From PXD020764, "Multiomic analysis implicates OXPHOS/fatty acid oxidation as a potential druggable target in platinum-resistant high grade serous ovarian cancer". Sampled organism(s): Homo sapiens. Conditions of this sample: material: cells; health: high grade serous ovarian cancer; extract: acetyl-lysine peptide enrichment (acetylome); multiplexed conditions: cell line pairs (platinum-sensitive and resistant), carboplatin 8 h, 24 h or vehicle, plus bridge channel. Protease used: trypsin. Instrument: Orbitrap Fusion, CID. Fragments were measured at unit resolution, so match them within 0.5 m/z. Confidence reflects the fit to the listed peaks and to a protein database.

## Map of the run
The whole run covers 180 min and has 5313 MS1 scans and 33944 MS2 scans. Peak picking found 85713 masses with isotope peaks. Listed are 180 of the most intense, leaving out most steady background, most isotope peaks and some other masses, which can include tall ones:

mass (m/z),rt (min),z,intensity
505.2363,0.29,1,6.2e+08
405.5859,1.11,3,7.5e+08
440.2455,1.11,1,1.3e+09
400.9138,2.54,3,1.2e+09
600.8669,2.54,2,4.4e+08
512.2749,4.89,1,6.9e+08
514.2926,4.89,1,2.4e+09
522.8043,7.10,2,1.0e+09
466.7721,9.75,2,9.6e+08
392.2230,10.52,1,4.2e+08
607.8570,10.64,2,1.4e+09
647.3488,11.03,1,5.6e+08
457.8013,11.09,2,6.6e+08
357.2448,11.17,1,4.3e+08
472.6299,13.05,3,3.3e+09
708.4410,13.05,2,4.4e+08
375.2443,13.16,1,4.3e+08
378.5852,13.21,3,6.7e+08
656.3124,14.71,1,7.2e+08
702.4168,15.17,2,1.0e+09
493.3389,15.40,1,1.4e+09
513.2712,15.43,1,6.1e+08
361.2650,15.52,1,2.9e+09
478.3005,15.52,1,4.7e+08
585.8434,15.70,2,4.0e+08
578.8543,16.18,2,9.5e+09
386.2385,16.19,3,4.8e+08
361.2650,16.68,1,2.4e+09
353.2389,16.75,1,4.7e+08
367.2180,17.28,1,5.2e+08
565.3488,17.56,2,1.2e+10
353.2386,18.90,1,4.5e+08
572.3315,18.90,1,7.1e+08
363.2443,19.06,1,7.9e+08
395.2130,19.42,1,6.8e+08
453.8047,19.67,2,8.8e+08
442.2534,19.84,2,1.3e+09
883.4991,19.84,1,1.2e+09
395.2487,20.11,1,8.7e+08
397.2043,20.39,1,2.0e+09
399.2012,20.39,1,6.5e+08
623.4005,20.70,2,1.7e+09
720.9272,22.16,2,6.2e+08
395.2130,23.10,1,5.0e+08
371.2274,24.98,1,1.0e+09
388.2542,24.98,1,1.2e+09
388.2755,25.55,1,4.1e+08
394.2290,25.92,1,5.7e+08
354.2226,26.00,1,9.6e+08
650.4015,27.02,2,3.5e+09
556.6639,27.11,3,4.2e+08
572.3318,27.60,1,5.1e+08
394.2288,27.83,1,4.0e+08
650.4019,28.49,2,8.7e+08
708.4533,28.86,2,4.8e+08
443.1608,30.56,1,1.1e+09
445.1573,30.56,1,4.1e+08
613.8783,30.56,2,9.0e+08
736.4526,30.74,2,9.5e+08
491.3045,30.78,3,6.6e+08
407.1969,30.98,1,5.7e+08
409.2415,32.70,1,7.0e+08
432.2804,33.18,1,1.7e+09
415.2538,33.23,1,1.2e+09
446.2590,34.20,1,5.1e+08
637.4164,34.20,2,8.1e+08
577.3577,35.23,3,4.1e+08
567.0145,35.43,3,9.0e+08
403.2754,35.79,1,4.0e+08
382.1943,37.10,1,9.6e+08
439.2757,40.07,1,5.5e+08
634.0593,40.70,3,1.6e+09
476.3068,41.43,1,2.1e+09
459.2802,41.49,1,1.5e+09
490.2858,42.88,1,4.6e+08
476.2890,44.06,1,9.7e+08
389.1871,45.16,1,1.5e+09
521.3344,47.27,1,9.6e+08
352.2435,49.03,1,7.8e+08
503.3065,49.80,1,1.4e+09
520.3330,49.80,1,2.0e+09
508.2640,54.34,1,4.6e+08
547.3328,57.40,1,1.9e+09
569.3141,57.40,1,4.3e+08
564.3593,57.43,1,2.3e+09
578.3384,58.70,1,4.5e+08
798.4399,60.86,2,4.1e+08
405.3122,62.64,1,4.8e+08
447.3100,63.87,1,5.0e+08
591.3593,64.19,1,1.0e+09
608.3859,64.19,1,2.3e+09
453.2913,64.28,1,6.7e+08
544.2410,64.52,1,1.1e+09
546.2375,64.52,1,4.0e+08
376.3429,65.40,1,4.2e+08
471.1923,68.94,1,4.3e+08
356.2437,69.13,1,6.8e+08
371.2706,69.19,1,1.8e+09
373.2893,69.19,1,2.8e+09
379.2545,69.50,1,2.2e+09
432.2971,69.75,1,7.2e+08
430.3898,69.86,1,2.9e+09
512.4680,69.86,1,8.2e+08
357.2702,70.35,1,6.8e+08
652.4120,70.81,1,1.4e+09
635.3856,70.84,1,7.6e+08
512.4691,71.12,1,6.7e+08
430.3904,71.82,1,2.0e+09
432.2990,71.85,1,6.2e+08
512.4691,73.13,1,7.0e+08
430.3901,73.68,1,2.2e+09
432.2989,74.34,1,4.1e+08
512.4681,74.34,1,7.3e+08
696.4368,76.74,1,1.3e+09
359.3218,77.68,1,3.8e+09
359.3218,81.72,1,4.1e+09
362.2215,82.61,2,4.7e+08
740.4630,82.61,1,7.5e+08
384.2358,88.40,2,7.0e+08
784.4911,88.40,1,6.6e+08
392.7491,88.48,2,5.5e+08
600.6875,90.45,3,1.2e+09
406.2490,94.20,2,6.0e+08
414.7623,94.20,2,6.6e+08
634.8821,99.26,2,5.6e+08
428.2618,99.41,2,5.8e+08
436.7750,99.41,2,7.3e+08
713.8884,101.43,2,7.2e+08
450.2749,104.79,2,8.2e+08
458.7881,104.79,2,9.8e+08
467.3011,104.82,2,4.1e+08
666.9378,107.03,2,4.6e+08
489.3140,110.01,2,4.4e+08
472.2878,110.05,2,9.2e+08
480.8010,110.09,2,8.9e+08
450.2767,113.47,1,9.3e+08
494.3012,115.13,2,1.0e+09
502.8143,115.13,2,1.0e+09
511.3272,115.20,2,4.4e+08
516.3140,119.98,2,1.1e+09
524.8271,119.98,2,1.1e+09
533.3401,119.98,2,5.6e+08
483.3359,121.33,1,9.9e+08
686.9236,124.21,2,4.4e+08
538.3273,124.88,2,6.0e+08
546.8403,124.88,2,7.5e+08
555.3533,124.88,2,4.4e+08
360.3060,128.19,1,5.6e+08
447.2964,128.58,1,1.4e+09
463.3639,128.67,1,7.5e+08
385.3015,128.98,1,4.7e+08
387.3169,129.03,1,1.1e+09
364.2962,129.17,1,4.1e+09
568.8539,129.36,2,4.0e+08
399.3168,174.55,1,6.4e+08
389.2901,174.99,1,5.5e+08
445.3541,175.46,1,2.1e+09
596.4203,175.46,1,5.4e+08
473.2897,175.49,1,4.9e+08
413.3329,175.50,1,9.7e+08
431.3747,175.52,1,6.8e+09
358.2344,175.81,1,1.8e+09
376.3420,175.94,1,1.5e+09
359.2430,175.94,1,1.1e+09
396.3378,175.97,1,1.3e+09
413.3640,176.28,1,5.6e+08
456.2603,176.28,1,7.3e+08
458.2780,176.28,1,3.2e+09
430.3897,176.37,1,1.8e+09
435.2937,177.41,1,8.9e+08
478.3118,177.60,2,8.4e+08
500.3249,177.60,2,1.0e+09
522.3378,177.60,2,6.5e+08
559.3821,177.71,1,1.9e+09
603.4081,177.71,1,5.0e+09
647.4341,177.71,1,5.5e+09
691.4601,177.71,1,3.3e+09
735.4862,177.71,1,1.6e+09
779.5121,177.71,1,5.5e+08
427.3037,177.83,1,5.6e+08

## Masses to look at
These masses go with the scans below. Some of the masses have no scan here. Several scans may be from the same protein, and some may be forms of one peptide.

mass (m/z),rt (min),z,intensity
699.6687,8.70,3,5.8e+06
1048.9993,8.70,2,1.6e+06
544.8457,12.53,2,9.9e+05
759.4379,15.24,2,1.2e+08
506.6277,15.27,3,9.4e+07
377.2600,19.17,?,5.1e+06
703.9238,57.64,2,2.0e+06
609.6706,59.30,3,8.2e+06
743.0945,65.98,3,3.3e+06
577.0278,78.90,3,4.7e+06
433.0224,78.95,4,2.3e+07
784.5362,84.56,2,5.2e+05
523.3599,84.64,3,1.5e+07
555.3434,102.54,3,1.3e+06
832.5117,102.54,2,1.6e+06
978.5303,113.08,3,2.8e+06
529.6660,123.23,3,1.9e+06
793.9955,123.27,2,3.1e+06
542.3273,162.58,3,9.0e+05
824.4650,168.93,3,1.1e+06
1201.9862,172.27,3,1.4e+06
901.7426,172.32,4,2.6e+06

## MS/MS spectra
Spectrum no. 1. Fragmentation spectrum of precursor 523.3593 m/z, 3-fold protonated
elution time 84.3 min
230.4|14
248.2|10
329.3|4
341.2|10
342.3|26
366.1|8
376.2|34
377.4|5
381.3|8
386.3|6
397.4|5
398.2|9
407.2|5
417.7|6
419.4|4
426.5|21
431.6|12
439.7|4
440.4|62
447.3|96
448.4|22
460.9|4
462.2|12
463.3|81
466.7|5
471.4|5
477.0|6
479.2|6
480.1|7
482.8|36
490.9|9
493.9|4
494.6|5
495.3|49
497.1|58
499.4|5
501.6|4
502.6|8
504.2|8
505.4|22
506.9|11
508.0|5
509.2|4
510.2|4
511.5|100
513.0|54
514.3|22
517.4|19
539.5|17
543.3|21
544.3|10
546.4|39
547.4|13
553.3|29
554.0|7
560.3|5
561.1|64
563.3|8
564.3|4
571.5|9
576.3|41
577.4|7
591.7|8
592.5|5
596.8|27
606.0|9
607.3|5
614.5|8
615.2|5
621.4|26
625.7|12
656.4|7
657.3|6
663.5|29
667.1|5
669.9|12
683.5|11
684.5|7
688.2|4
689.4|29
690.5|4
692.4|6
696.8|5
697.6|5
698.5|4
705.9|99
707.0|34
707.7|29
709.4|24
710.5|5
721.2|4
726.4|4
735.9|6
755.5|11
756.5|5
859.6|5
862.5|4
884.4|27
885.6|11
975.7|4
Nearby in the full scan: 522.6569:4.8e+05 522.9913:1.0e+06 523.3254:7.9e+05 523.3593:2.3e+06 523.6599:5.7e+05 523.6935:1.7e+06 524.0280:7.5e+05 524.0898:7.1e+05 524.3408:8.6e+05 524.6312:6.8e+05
Peaks accounted for: 463.3 [y(2)]; 440.4 [b(5)++]; 497.1 [b(6)++]; 576.3 [y(3)]; 376.2 [y(1)]; 553.3 [b(7)++]; 689.4 [y(4)]; 596.8 [b(8)++]; 709.4 [b(4)]; 517.4 [parent-H2O+++]; 591.7 [y(8)++]; 577.4 [y(3) isotope]; 386.3 [b(1)]; 499.4 [b(2)]; 710.5 [b(4) isotope]; 859.6 [y(5)]; 377.4 [y(1) isotope]; 471.4 [a(2)]; 690.5 [y(4) isotope]
Proposed sequence: [TMT6plex]-RIPIK[Acetyl]LISK[TMT6plex] 0.99

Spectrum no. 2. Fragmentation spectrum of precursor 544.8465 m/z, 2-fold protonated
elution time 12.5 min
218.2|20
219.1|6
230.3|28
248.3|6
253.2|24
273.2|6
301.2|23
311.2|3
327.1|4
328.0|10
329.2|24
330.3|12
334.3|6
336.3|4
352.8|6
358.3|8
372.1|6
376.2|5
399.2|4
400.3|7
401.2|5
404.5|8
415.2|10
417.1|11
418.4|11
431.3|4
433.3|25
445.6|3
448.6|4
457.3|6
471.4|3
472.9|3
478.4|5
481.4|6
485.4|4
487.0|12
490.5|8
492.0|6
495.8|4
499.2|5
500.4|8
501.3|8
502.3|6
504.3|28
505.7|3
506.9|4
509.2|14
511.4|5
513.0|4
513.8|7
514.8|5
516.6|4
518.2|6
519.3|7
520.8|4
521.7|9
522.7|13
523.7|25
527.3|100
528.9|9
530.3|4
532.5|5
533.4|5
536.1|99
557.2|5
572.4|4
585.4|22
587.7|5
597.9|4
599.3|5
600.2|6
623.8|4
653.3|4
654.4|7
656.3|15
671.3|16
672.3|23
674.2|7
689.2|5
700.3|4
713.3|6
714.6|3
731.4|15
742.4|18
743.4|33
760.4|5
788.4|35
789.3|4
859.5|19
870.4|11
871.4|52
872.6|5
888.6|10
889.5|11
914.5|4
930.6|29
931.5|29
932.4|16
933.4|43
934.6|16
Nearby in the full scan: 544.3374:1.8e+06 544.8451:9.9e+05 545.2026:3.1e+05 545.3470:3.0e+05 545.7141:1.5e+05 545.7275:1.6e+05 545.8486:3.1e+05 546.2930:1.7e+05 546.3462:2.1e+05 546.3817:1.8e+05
Peaks accounted for: 536.1 [parent-H2O++]; 788.4 [y(6)]; 504.3 [y(3)]; 433.3 [y(2)]; 301.2 [b(1)]; 585.4 [b(4)]; 656.3 [b(5)]; 731.4 [y(5)]; 415.2 [b(3)]; 273.2 [a(1)]; 376.2 [y(1)]; 789.3 [y(6) isotope]
Proposed sequence: [TMT6plex]-AGGK[Acetyl]AGK[TMT6plex] 0.99

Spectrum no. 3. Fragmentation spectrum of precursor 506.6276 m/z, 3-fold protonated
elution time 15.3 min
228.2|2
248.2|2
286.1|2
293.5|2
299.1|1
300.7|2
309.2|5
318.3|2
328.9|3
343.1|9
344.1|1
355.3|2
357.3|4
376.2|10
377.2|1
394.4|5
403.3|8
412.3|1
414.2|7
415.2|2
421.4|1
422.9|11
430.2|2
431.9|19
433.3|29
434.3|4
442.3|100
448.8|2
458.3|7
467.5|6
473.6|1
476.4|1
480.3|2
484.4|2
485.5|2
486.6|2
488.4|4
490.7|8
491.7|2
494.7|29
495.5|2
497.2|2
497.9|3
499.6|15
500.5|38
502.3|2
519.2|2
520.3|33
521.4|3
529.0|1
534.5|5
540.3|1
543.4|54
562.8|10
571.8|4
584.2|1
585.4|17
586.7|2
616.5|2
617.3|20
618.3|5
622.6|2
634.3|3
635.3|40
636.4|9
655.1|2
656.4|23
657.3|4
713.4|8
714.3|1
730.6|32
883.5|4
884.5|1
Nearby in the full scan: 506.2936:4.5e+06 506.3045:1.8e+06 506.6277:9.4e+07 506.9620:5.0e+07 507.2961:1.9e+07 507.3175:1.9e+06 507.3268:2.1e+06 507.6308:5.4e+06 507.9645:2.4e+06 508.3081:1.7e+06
Against scan 2, this peptide measures about 429.18 Da heavier. The peaks in common include that scan's b(4), b(5), y(1) and y(2).
Peaks accounted for: 442.3 [b(7)++]; 543.4 [b(9)++]; 635.3 [y(4)]; 500.5 [parent-H2O+++]; 520.3 [y(3)]; 433.3 [y(2)]; 656.4 [b(5)]; 617.3 [y(4)-H2O]; 431.9 [y(6)++]; 585.4 [b(4)]; 499.6 [b(8)++]; 422.9 [y(6)-H2O++]; 376.2 [y(1)]; 562.8 [b(10)-H2O++]; 636.4 [y(4) isotope]; 713.4 [b(6)]; 403.3 [y(5)++]; 467.5 [y(7)++]; 618.3 [y(4)-H2O isotope]; 571.8 [b(10)++]; 357.3 [b(6)++]; 657.3 [b(5) isotope]; 434.3 [y(2) isotope]; 883.5 [b(7)]; 328.9 [b(5)++]; 521.4 [y(3) isotope]; 318.3 [y(4)++]; 377.2 [y(1) isotope]; 714.3 [b(6) isotope]; 884.5 [b(7) isotope]
Proposed sequence: [Acetyl]-AGGK[TMT6plex]AGK[Acetyl]DSGK[TMT6plex] 0.99

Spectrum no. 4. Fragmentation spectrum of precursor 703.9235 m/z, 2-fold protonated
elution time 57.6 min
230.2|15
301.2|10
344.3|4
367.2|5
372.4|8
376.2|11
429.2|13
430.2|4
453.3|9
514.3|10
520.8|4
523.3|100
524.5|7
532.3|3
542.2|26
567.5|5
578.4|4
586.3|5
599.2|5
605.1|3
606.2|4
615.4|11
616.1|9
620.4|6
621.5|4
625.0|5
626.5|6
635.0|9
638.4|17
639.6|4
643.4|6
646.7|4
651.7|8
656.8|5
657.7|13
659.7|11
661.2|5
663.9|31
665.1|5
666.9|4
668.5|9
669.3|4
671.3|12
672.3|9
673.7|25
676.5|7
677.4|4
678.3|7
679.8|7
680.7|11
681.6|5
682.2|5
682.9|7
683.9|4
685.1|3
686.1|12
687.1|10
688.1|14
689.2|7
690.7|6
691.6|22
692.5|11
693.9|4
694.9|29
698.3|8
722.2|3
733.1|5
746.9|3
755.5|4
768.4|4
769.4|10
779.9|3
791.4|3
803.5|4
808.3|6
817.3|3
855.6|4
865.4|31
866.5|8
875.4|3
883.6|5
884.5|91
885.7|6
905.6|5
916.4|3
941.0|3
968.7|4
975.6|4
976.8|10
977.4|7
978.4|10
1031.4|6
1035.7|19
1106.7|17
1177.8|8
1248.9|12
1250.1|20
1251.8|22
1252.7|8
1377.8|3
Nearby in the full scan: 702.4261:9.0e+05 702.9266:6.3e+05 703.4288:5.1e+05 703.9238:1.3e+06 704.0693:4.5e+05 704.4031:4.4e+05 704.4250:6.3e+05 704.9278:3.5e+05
Peaks accounted for: 523.3 [y(2)]; 884.5 [b(7)]; 865.4 [y(5)]; 694.9 [parent-H2O++]; 542.2 [b(4)]; 1035.7 [y(7)]; 1106.7 [y(8)]; 638.4 [y(3)]; 429.2 [b(3)]; 376.2 [y(1)]; 769.4 [b(6)]; 301.2 [b(1)]; 620.4 [y(3)-H2O]; 430.2 [b(3) isotope]; 791.4 [y(4)-NH3]
Proposed sequence: [TMT6plex]-AAGIGK[Acetyl]DFK[TMT6plex] 0.99

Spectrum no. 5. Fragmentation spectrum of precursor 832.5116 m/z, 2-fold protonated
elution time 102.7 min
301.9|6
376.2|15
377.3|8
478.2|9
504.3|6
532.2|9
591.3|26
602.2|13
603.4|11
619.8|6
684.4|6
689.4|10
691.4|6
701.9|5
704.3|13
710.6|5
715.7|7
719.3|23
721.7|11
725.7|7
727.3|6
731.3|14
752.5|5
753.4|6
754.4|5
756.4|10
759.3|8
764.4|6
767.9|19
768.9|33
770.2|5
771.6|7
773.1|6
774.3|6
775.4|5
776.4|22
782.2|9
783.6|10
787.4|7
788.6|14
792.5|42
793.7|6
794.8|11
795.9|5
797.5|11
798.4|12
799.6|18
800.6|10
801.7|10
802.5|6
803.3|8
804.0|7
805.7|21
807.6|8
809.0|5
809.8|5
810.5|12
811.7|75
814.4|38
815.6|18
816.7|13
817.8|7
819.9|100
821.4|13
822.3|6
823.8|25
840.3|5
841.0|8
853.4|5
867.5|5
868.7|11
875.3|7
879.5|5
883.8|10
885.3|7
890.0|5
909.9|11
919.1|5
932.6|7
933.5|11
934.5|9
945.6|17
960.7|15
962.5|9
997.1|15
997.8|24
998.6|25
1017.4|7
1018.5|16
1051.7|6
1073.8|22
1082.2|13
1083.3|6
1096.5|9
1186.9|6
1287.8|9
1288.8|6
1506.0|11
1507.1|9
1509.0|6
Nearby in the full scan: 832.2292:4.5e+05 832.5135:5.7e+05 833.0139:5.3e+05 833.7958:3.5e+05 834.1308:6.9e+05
Peaks accounted for: 814.4 [b(5)-H2O]; 591.3 [y(3) or b(3)]; 823.8 [parent-H2O++]; 719.3 [b(4)]; 1073.8 [b(7) or y(7)]; 815.6 [b(5)-H2O isotope]; 945.6 [y(6)]; 960.7 [b(6)]; 376.2 [y(1)]; 704.3 [y(4)]; 478.2 [b(2)]; 1287.8 [y(9)]; 932.6 [a(6)]; 504.3 [y(2)]; 691.4 [a(4)]; 1186.9 [y(8)]
Proposed sequence: [TMT6plex]-FTIQLQLSQK[TMT6plex] 0.99

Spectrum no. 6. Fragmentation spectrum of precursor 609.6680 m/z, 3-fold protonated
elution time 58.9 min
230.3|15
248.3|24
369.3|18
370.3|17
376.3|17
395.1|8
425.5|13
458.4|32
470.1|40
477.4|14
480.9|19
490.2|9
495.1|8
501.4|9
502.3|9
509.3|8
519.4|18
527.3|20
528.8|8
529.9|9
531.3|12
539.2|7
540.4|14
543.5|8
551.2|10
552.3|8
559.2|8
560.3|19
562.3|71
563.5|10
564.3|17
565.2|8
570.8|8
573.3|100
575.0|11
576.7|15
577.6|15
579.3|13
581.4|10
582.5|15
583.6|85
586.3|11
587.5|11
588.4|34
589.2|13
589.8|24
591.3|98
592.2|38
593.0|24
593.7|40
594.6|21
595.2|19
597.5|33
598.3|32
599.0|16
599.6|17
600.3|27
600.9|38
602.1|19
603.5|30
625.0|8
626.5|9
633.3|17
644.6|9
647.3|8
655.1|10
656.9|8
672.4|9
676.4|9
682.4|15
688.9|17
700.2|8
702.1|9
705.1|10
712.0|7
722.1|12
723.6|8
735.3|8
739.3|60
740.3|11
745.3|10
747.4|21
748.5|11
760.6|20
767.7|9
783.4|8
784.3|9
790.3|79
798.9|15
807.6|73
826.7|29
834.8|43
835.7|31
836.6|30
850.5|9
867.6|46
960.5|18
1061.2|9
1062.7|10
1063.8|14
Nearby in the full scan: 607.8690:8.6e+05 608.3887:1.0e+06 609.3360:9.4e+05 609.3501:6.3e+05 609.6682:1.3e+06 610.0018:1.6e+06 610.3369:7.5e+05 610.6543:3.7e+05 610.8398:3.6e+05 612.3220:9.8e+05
Peaks accounted for: 573.3 [b(8)++]; 583.6 [y(5)]; 790.3 [b(5)]; 562.3 [b(3)]; 739.3 [y(7)]; 867.6 [y(8)]; 470.1 [y(4)]; 480.9 [b(6)++]; 369.3 [y(3)]; 519.4 [y(9)++]; 960.5 [b(6)]; 633.3 [y(11)++]; 682.4 [y(6)]; 740.3 [y(7) isotope]; 563.5 [b(3) isotope]; 735.3 [y(13)++]
Proposed sequence: [TMT6plex]-QGFPMK[Acetyl]QGVLTHGR 0.99

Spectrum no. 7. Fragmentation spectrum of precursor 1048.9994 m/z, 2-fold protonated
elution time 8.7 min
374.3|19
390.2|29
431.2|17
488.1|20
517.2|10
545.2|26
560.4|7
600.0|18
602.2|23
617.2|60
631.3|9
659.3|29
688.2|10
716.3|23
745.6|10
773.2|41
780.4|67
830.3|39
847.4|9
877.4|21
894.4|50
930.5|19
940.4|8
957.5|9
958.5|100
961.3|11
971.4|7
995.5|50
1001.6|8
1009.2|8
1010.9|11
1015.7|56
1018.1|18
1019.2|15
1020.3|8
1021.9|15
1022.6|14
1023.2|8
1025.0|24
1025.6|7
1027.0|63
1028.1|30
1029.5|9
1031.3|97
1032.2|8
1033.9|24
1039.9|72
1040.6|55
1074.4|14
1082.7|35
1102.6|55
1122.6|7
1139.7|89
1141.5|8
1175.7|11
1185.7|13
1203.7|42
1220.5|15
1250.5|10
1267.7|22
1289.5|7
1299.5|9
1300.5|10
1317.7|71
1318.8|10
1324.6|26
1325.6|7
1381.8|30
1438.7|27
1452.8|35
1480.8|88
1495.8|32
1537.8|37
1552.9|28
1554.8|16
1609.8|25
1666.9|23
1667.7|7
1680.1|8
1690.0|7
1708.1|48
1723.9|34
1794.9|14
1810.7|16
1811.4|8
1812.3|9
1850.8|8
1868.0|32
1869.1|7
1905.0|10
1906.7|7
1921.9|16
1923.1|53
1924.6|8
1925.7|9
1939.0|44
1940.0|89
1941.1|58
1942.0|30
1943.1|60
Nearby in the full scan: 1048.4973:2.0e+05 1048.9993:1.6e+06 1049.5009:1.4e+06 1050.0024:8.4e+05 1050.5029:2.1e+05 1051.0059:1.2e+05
Peaks accounted for: 958.5 [b(11)]; 1139.7 [y(10)]; 1480.8 [b(16)]; 1039.9 [parent-H2O++]; 1317.7 [b(15)]; 780.4 [y(6)]; 617.2 [y(5)]; 1015.7 [b(12)]; 1102.6 [b(13)]; 1923.1 [b(20)]; 894.4 [y(7)]; 995.5 [y(8)]; 1708.1 [b(18)]; 1203.7 [b(14)]; 773.2 [b(9)]; 830.3 [b(10)]; 1537.8 [b(17)]; 1082.7 [y(9)]; 1723.9 [y(19)]; 1495.8 [y(15)]; 1381.8 [y(13)]; 659.3 [b(7)]; 390.2 [y(3)]; 1552.9 [y(16)]; 1438.7 [y(14)]; 1324.6 [y(12)]; 545.2 [b(5)]; 1609.8 [y(17)]; 716.3 [b(8)]; 1666.9 [y(18)]; 602.2 [b(6)]; 1267.7 [y(11)]; 488.1 [b(4)]; 374.3 [b(2)]; 431.2 [b(3)]; 1810.7 [y(20)]; 1794.9 [b(19)]; 1185.7 [b(14)-H2O]; 745.6 [a(9)]; 1905.0 [b(20)-H2O]; 1318.8 [b(15) isotope]; 631.3 [a(7)]; 1299.5 [b(15)-H2O]; 1122.6 [y(10)-NH3]; 1667.7 [y(18) isotope]; 1289.5 [a(15)]; 1325.6 [y(12) isotope]; 560.4 [y(4)]; 1690.0 [b(18)-H2O]
Proposed sequence: [TMT6plex]-GSGGGGGGGGQGSTNYGK[Acetyl]SQR 0.99

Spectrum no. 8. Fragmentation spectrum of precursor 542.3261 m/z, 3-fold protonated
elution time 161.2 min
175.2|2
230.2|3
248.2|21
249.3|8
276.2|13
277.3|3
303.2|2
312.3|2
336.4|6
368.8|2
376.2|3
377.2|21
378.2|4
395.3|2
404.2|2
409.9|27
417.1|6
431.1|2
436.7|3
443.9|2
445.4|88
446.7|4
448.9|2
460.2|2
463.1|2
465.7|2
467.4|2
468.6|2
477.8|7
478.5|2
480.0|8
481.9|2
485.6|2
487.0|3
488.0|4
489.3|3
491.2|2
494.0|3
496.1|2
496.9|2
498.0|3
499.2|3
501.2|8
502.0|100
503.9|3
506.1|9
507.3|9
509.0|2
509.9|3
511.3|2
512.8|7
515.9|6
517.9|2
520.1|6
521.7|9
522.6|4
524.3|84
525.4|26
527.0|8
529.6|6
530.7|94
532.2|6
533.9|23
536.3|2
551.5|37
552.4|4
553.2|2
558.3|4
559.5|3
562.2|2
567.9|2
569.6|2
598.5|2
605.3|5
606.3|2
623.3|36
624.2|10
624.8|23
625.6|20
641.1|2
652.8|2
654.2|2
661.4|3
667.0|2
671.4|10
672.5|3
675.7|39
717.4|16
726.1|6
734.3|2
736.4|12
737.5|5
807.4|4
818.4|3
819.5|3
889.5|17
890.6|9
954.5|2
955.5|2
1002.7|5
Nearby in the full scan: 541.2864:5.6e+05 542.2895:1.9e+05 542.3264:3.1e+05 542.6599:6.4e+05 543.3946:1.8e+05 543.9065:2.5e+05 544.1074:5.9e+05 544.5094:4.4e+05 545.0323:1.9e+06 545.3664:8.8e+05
Peaks accounted for: 502.0 [b(7)++]; 445.4 [b(6)++ or b(2)]; 524.3 [y(4)]; 675.7 [b(10)++]; 551.5 [b(8)++]; 623.3 [y(5)]; 409.9 [b(5)++]; 525.4 [y(4) isotope]; 624.8 [b(9)++]; 377.2 [y(3)]; 889.5 [b(6)]; 276.2 [y(2)]; 736.4 [y(6)]; 624.2 [y(5) isotope]; 671.4 [b(4)]; 507.3 [y(4)-NH3]; 890.6 [b(6) isotope]; 477.8 [y(8)++]; 1002.7 [b(7)]; 737.5 [y(6) isotope]; 558.3 [b(3)]; 807.4 [y(7)]; 378.2 [y(3) isotope]; 818.4 [b(5)]; 672.5 [b(4) isotope]; 175.2 [y(1)]; 954.5 [y(8)]
Proposed sequence: [TMT6plex]-SQLLFALVFTTR 0.85; or [TMT6plex]-SQILFALVFTTR 0.10

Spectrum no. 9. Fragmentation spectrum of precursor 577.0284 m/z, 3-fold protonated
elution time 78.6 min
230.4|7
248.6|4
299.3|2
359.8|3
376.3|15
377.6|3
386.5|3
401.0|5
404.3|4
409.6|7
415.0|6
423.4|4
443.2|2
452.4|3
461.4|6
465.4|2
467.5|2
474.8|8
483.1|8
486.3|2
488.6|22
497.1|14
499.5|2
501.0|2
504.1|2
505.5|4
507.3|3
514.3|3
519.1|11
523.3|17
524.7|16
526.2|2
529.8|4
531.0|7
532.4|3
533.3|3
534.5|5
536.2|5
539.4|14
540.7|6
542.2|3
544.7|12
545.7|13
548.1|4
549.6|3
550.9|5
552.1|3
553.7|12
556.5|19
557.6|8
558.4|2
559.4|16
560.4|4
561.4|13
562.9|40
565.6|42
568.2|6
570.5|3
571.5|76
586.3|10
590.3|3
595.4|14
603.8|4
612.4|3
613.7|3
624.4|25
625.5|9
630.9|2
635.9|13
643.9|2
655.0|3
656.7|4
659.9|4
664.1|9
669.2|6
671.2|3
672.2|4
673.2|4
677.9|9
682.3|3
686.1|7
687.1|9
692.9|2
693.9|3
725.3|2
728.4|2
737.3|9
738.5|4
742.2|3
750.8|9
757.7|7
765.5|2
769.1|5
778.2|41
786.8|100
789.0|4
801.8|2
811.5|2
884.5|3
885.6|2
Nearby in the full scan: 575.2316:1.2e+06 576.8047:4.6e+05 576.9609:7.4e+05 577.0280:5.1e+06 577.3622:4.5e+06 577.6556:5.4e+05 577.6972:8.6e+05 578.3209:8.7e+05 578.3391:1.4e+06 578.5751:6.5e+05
Peaks accounted for: 565.6 [y(7)++]; 624.4 [y(3)]; 523.3 [y(2)]; 376.3 [y(1)]; 497.1 [b(6)++]; 553.7 [b(7)++]; 737.3 [y(4)]; 625.5 [y(3) isotope]; 738.5 [y(4) isotope]; 884.5 [y(5)]; 885.6 [y(5) isotope]
Proposed sequence: [TMT6plex]-RRGFVFITFK[TMT6plex] 0.99

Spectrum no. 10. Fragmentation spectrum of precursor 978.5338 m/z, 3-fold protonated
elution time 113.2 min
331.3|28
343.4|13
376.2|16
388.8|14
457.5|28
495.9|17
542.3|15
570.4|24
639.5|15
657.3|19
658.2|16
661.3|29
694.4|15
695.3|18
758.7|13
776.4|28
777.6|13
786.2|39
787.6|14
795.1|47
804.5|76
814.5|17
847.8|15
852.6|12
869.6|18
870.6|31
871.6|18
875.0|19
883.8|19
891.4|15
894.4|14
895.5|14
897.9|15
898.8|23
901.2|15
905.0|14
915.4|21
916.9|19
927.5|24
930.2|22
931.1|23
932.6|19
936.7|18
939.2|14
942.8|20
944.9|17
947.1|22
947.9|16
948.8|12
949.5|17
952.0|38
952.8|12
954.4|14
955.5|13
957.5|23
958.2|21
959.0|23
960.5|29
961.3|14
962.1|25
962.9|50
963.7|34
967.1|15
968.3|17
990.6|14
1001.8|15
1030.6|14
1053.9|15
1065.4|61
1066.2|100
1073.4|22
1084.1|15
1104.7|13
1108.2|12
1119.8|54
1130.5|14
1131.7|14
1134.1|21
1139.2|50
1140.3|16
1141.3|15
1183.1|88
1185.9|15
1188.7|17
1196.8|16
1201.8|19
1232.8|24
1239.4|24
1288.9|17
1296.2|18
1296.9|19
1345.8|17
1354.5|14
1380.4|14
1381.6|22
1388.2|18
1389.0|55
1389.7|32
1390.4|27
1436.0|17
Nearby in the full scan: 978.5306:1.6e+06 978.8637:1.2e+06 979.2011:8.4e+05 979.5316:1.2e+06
Peaks accounted for: 1183.1 [y(18)++]; 804.5 [b(5)]; 1065.4 [y(16)++]; 1119.8 [y(7)]; 1139.2 [y(17)++]; 795.1 [b(12)++]; 661.3 [y(3)]; 776.4 [y(4)]; 1239.4 [y(19)++]; 570.4 [b(3)]; 1232.8 [y(8)]; 931.1 [y(13)++]; 1201.8 [b(19)++]; 657.3 [b(4)]; 1296.2 [y(20)++]; 1345.8 [y(9)]; 376.2 [y(1)]; 542.3 [a(3)]; 891.4 [y(5)]; 990.6 [y(6)]; 343.4 [b(1)]; 758.7 [y(10)++]
Proposed sequence: [TMT6plex]-LNISFPATGC[Carbamidomethyl]QK[Acetyl]LIEVDDERK[TMT6plex] 0.99

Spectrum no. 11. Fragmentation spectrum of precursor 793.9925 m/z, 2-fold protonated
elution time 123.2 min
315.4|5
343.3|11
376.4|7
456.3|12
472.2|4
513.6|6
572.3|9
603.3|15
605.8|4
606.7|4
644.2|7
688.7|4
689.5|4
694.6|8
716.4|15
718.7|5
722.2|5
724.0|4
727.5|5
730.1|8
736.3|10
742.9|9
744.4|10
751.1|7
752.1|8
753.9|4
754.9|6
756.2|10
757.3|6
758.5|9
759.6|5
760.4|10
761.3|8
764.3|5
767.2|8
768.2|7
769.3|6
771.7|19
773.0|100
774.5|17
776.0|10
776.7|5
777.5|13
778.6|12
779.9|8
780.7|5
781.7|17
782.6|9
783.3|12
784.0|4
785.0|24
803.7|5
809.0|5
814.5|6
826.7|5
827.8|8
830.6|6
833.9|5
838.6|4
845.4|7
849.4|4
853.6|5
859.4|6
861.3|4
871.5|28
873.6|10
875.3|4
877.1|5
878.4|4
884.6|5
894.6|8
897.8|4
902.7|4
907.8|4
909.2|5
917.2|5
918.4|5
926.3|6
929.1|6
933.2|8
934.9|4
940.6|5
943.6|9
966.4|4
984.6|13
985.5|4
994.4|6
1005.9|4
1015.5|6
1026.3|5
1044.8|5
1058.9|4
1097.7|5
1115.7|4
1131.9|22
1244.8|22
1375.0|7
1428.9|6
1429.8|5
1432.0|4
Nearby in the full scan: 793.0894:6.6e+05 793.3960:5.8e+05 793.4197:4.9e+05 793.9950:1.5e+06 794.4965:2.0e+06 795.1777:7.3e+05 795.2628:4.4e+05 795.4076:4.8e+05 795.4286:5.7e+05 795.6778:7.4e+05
Peaks accounted for: 871.5 [y(9)]; 785.0 [parent-H2O++]; 1244.8 [y(12)]; 603.3 [b(3)]; 716.4 [b(4)]; 984.6 [y(10)]; 456.3 [b(2)]; 343.3 [b(1)]; 943.6 [b(7)]; 644.2 [y(6)]; 814.5 [y(8)]; 830.6 [b(6)]; 1097.7 [b(9)-H2O]; 315.4 [a(1)]; 1044.8 [b(8)]; 1115.7 [b(9)]; 472.2 [y(4)]; 985.5 [y(10) isotope]
Proposed sequence: [TMT6plex]-ILFIGGITAPTVR 0.99

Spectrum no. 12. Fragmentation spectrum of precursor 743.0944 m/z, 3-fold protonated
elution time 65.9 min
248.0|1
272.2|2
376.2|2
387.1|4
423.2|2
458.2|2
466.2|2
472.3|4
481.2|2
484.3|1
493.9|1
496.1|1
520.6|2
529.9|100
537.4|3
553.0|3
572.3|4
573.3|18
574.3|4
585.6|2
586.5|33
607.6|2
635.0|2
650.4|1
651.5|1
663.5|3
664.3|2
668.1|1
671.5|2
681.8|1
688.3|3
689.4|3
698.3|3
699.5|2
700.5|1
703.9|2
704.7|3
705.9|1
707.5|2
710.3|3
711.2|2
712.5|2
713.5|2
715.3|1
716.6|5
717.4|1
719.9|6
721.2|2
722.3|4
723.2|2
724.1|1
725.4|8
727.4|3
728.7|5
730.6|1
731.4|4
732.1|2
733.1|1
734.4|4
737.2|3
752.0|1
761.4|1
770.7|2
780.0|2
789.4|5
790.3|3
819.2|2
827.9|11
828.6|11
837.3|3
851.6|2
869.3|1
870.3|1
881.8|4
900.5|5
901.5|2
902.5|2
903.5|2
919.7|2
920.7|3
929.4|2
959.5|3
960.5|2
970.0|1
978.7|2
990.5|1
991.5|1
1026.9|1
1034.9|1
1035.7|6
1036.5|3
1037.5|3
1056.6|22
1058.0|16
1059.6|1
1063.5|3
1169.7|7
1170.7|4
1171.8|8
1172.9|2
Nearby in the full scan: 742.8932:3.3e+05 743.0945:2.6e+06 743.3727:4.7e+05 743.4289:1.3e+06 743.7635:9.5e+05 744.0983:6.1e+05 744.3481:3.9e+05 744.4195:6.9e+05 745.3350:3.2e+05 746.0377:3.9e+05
Peaks accounted for: 529.9 [b(5)++]; 586.5 [b(6)++]; 1056.6 [y(10)]; 573.3 [y(5)]; 827.9 [b(11)++]; 1171.8 [b(6)]; 1169.7 [y(11)]; 789.4 [y(7)]; 574.3 [y(5) isotope]; 472.3 [y(4)]; 1170.7 [y(11) isotope]; 959.5 [y(9)]; 663.5 [b(8)++]; 790.3 [y(7) isotope]; 1172.9 [b(6) isotope]; 960.5 [y(9) isotope]; 902.5 [y(8)]
Proposed sequence: [TMT6plex]-K[TMT6plex]GEK[Acetyl]DIPGLTDTTVPR 0.99

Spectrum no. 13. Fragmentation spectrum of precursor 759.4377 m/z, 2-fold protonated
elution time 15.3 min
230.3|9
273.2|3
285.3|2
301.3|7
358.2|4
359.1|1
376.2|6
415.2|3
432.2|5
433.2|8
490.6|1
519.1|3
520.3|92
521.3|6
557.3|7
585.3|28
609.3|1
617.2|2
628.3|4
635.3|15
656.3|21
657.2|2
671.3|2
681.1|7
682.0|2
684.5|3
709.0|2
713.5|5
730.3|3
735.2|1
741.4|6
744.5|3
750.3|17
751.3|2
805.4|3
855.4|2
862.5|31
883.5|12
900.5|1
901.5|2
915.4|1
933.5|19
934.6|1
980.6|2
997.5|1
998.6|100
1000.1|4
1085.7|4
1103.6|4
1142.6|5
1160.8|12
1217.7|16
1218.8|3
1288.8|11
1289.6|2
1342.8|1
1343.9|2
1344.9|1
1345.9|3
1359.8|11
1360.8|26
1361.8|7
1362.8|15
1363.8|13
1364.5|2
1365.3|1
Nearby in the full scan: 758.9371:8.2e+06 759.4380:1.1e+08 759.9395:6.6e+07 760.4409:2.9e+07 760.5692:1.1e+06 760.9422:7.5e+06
The same neutral mass as scan 3, in a different charge state and at about the same time. The peaks in common include scan 3's b(4), b(5), b(6), b(7), y(1), y(2), y(3) and y(4).
Peaks accounted for: 998.6 [b(8)]; 520.3 [y(3)]; 862.5 [y(6)]; 585.3 [b(4)]; 656.3 [b(5)]; 933.5 [y(7)]; 750.3 [parent-H2O++]; 635.3 [y(4)]; 883.5 [b(7)]; 433.2 [y(2)]; 557.3 [a(4)]; 376.2 [y(1)]; 521.3 [y(3) isotope]; 713.5 [b(6)]; 1142.6 [b(10)]; 1085.7 [b(9)]; 628.3 [a(5)]; 358.2 [y(1)-H2O]; 805.4 [y(5)]; 415.2 [y(2)-H2O]; 617.2 [y(4)-H2O]; 657.2 [b(5) isotope]; 915.4 [y(7)-H2O]; 934.6 [y(7) isotope]
Proposed sequence: [Acetyl]-AGGK[TMT6plex]AGK[Acetyl]DSGK[TMT6plex] 0.99

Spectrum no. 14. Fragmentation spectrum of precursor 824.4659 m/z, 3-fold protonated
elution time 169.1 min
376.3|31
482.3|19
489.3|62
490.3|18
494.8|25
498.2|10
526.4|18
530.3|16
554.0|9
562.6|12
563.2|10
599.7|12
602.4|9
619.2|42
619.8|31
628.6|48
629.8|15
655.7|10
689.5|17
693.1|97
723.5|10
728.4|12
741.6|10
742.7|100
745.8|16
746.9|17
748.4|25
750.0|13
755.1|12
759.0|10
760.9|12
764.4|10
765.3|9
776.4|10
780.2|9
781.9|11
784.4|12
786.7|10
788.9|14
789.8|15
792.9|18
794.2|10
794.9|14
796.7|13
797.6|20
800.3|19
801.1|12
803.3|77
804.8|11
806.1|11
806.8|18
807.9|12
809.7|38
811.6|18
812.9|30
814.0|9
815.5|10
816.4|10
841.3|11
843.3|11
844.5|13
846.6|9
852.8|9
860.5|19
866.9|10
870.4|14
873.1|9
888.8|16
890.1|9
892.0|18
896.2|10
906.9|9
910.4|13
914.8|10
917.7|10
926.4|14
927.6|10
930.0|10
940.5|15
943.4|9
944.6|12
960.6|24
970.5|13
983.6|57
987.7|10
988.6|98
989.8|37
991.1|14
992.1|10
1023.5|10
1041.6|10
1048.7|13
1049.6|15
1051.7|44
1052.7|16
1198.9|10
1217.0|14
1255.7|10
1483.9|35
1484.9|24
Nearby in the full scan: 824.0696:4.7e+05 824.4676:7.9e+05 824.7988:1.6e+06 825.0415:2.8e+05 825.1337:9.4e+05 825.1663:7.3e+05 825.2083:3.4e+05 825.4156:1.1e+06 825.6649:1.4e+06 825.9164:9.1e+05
Peaks accounted for: 742.7 [b(10)++]; 988.6 [y(7)]; 693.1 [b(9)++]; 489.3 [y(2) or a(2)]; 628.6 [b(8)++]; 1483.9 [b(10)]; 376.3 [y(1)]; 1484.9 [b(10) isotope]; 892.0 [b(13)++]; 689.5 [y(4)]; 940.5 [b(5)]; 1048.7 [b(16)++]; 1255.7 [b(8)]; 1041.6 [b(6)]; 776.4 [y(5)]; 1023.5 [b(6)-H2O]; 602.4 [y(3)]
Proposed sequence: [TMT6plex]-TWFYITTIEVPDSSILK[TMT6plex] 0.99

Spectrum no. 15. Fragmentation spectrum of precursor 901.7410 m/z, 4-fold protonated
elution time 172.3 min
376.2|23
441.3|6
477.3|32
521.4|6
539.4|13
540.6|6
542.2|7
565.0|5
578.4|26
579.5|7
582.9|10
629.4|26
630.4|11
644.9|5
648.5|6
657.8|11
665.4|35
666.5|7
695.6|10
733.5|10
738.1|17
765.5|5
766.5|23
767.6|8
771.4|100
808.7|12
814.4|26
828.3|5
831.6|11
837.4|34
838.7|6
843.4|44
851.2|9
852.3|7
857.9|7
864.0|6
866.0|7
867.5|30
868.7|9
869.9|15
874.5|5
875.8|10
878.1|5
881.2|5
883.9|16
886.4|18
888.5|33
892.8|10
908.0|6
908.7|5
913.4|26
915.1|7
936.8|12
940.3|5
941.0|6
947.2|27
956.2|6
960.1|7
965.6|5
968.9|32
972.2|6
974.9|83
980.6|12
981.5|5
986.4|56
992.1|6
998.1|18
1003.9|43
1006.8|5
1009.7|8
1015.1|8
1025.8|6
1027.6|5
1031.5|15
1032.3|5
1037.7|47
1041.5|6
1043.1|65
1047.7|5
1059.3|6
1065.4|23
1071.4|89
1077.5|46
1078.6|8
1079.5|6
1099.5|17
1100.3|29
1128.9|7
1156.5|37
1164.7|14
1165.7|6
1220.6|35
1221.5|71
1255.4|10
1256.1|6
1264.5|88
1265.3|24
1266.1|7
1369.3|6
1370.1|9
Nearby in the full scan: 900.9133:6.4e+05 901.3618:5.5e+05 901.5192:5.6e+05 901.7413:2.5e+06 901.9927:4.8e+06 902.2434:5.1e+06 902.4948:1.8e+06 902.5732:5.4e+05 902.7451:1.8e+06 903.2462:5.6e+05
Peaks accounted for: 1264.5 [b(21)++]; 986.4 [b(16)++]; 1077.5 [y(8)]; 1156.5 [b(19)++]; 665.4 [y(4)]; 1220.6 [b(20)++]; 477.3 [y(2)]; 867.5 [y(6)]; 578.4 [y(3)]; 766.5 [y(5)]; 376.2 [y(1)]; 1065.4 [y(18)++]; 1099.5 [b(18)++]; 738.1 [b(11)++]; 1164.7 [y(9)]; 539.4 [y(8)++]; 980.6 [y(7)]; 936.8 [b(15)++ or y(23)-H2O+++]; 582.9 [y(9)++]; 851.2 [b(13)++]; 868.7 [y(6) isotope]; 767.6 [y(5) isotope]; 1078.6 [y(8) isotope]; 579.5 [y(3) isotope]; 666.5 [y(4) isotope]; 908.0 [b(14)++]; 1369.3 [b(23)++]; 1165.7 [y(9) isotope]; 644.9 [b(10)++]; 981.5 [y(7) isotope]
Proposed sequence: [TMT6plex]-GSAVYAIFLHWPENGVLNLESPITTSTTK[TMT6plex] 0.98

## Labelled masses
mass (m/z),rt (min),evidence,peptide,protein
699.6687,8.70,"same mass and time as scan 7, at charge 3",[TMT6plex]-GSGGGGGGGGQGSTNYGK[Acetyl]SQR,a variant or close relative of HNRNPAB
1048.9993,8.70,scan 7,[TMT6plex]-GSGGGGGGGGQGSTNYGK[Acetyl]SQR,a variant or close relative of HNRNPAB
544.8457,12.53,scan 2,[TMT6plex]-AGGK[Acetyl]AGK[TMT6plex],H2AZ1 (or a close relative)
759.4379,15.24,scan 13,[Acetyl]-AGGK[TMT6plex]AGK[Acetyl]DSGK[TMT6plex],H2AZ1 (or a close relative)
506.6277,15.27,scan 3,[Acetyl]-AGGK[TMT6plex]AGK[Acetyl]DSGK[TMT6plex],H2AZ1 (or a close relative)
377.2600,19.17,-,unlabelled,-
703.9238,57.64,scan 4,[TMT6plex]-AAGIGK[Acetyl]DFK[TMT6plex],PRP4K
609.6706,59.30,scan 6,[TMT6plex]-QGFPMK[Acetyl]QGVLTHGR,RPS6
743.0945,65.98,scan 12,[TMT6plex]-K[TMT6plex]GEK[Acetyl]DIPGLTDTTVPR,RPS6
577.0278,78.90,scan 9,[TMT6plex]-RRGFVFITFK[TMT6plex],HNRNPAB
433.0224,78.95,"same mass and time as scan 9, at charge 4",[TMT6plex]-RRGFVFITFK[TMT6plex],HNRNPAB
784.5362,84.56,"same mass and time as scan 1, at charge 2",[TMT6plex]-RIPIK[Acetyl]LISK[TMT6plex],CBLL1
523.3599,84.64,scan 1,[TMT6plex]-RIPIK[Acetyl]LISK[TMT6plex],CBLL1
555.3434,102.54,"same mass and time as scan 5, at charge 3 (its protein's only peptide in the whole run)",[TMT6plex]-FTIQLQLSQK[TMT6plex],CEP170 (rests on one peptide)
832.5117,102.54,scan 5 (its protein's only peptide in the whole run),[TMT6plex]-FTIQLQLSQK[TMT6plex],CEP170 (rests on one peptide)
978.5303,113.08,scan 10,[TMT6plex]-LNISFPATGC[Carbamidomethyl]QK[Acetyl]LIEVDDERK[TMT6plex],RPS6
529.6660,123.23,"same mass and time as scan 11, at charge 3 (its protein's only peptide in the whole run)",[TMT6plex]-ILFIGGITAPTVR,PTDSS1 (rests on one peptide)
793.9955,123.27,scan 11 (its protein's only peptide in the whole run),[TMT6plex]-ILFIGGITAPTVR,PTDSS1 (rests on one peptide)
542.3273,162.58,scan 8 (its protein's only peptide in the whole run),[TMT6plex]-SQLLFALVFTTR,KDELR2 (or a close relative) (rests on one peptide)
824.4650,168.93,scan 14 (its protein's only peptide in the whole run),[TMT6plex]-TWFYITTIEVPDSSILK[TMT6plex],DENND10 (rests on one peptide)
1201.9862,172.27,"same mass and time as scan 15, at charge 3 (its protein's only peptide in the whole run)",[TMT6plex]-GSAVYAIFLHWPENGVLNLESPITTSTTK[TMT6plex],FUCA1 (rests on one peptide)
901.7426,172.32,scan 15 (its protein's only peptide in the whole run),[TMT6plex]-GSAVYAIFLHWPENGVLNLESPITTSTTK[TMT6plex],FUCA1 (rests on one peptide)

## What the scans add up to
- Scans 2, 3 and 13: 2 peptides of Histone H2A.Z (H2AZ1, P0C0S5). These scans cover residues 2-12 of its 128 residues. Each could also come from a close relative.
- Scans 6, 10 and 12: 3 peptides of Small ribosomal subunit protein eS6 (RPS6, P62753). These scans cover residues 3-23, 59-72 and 116-131 of its 249 residues.
- Scans 7 and 9: 2 peptides of Heterogeneous nuclear ribonucleoprotein A/B (HNRNPAB, Q99729) or of its close relatives.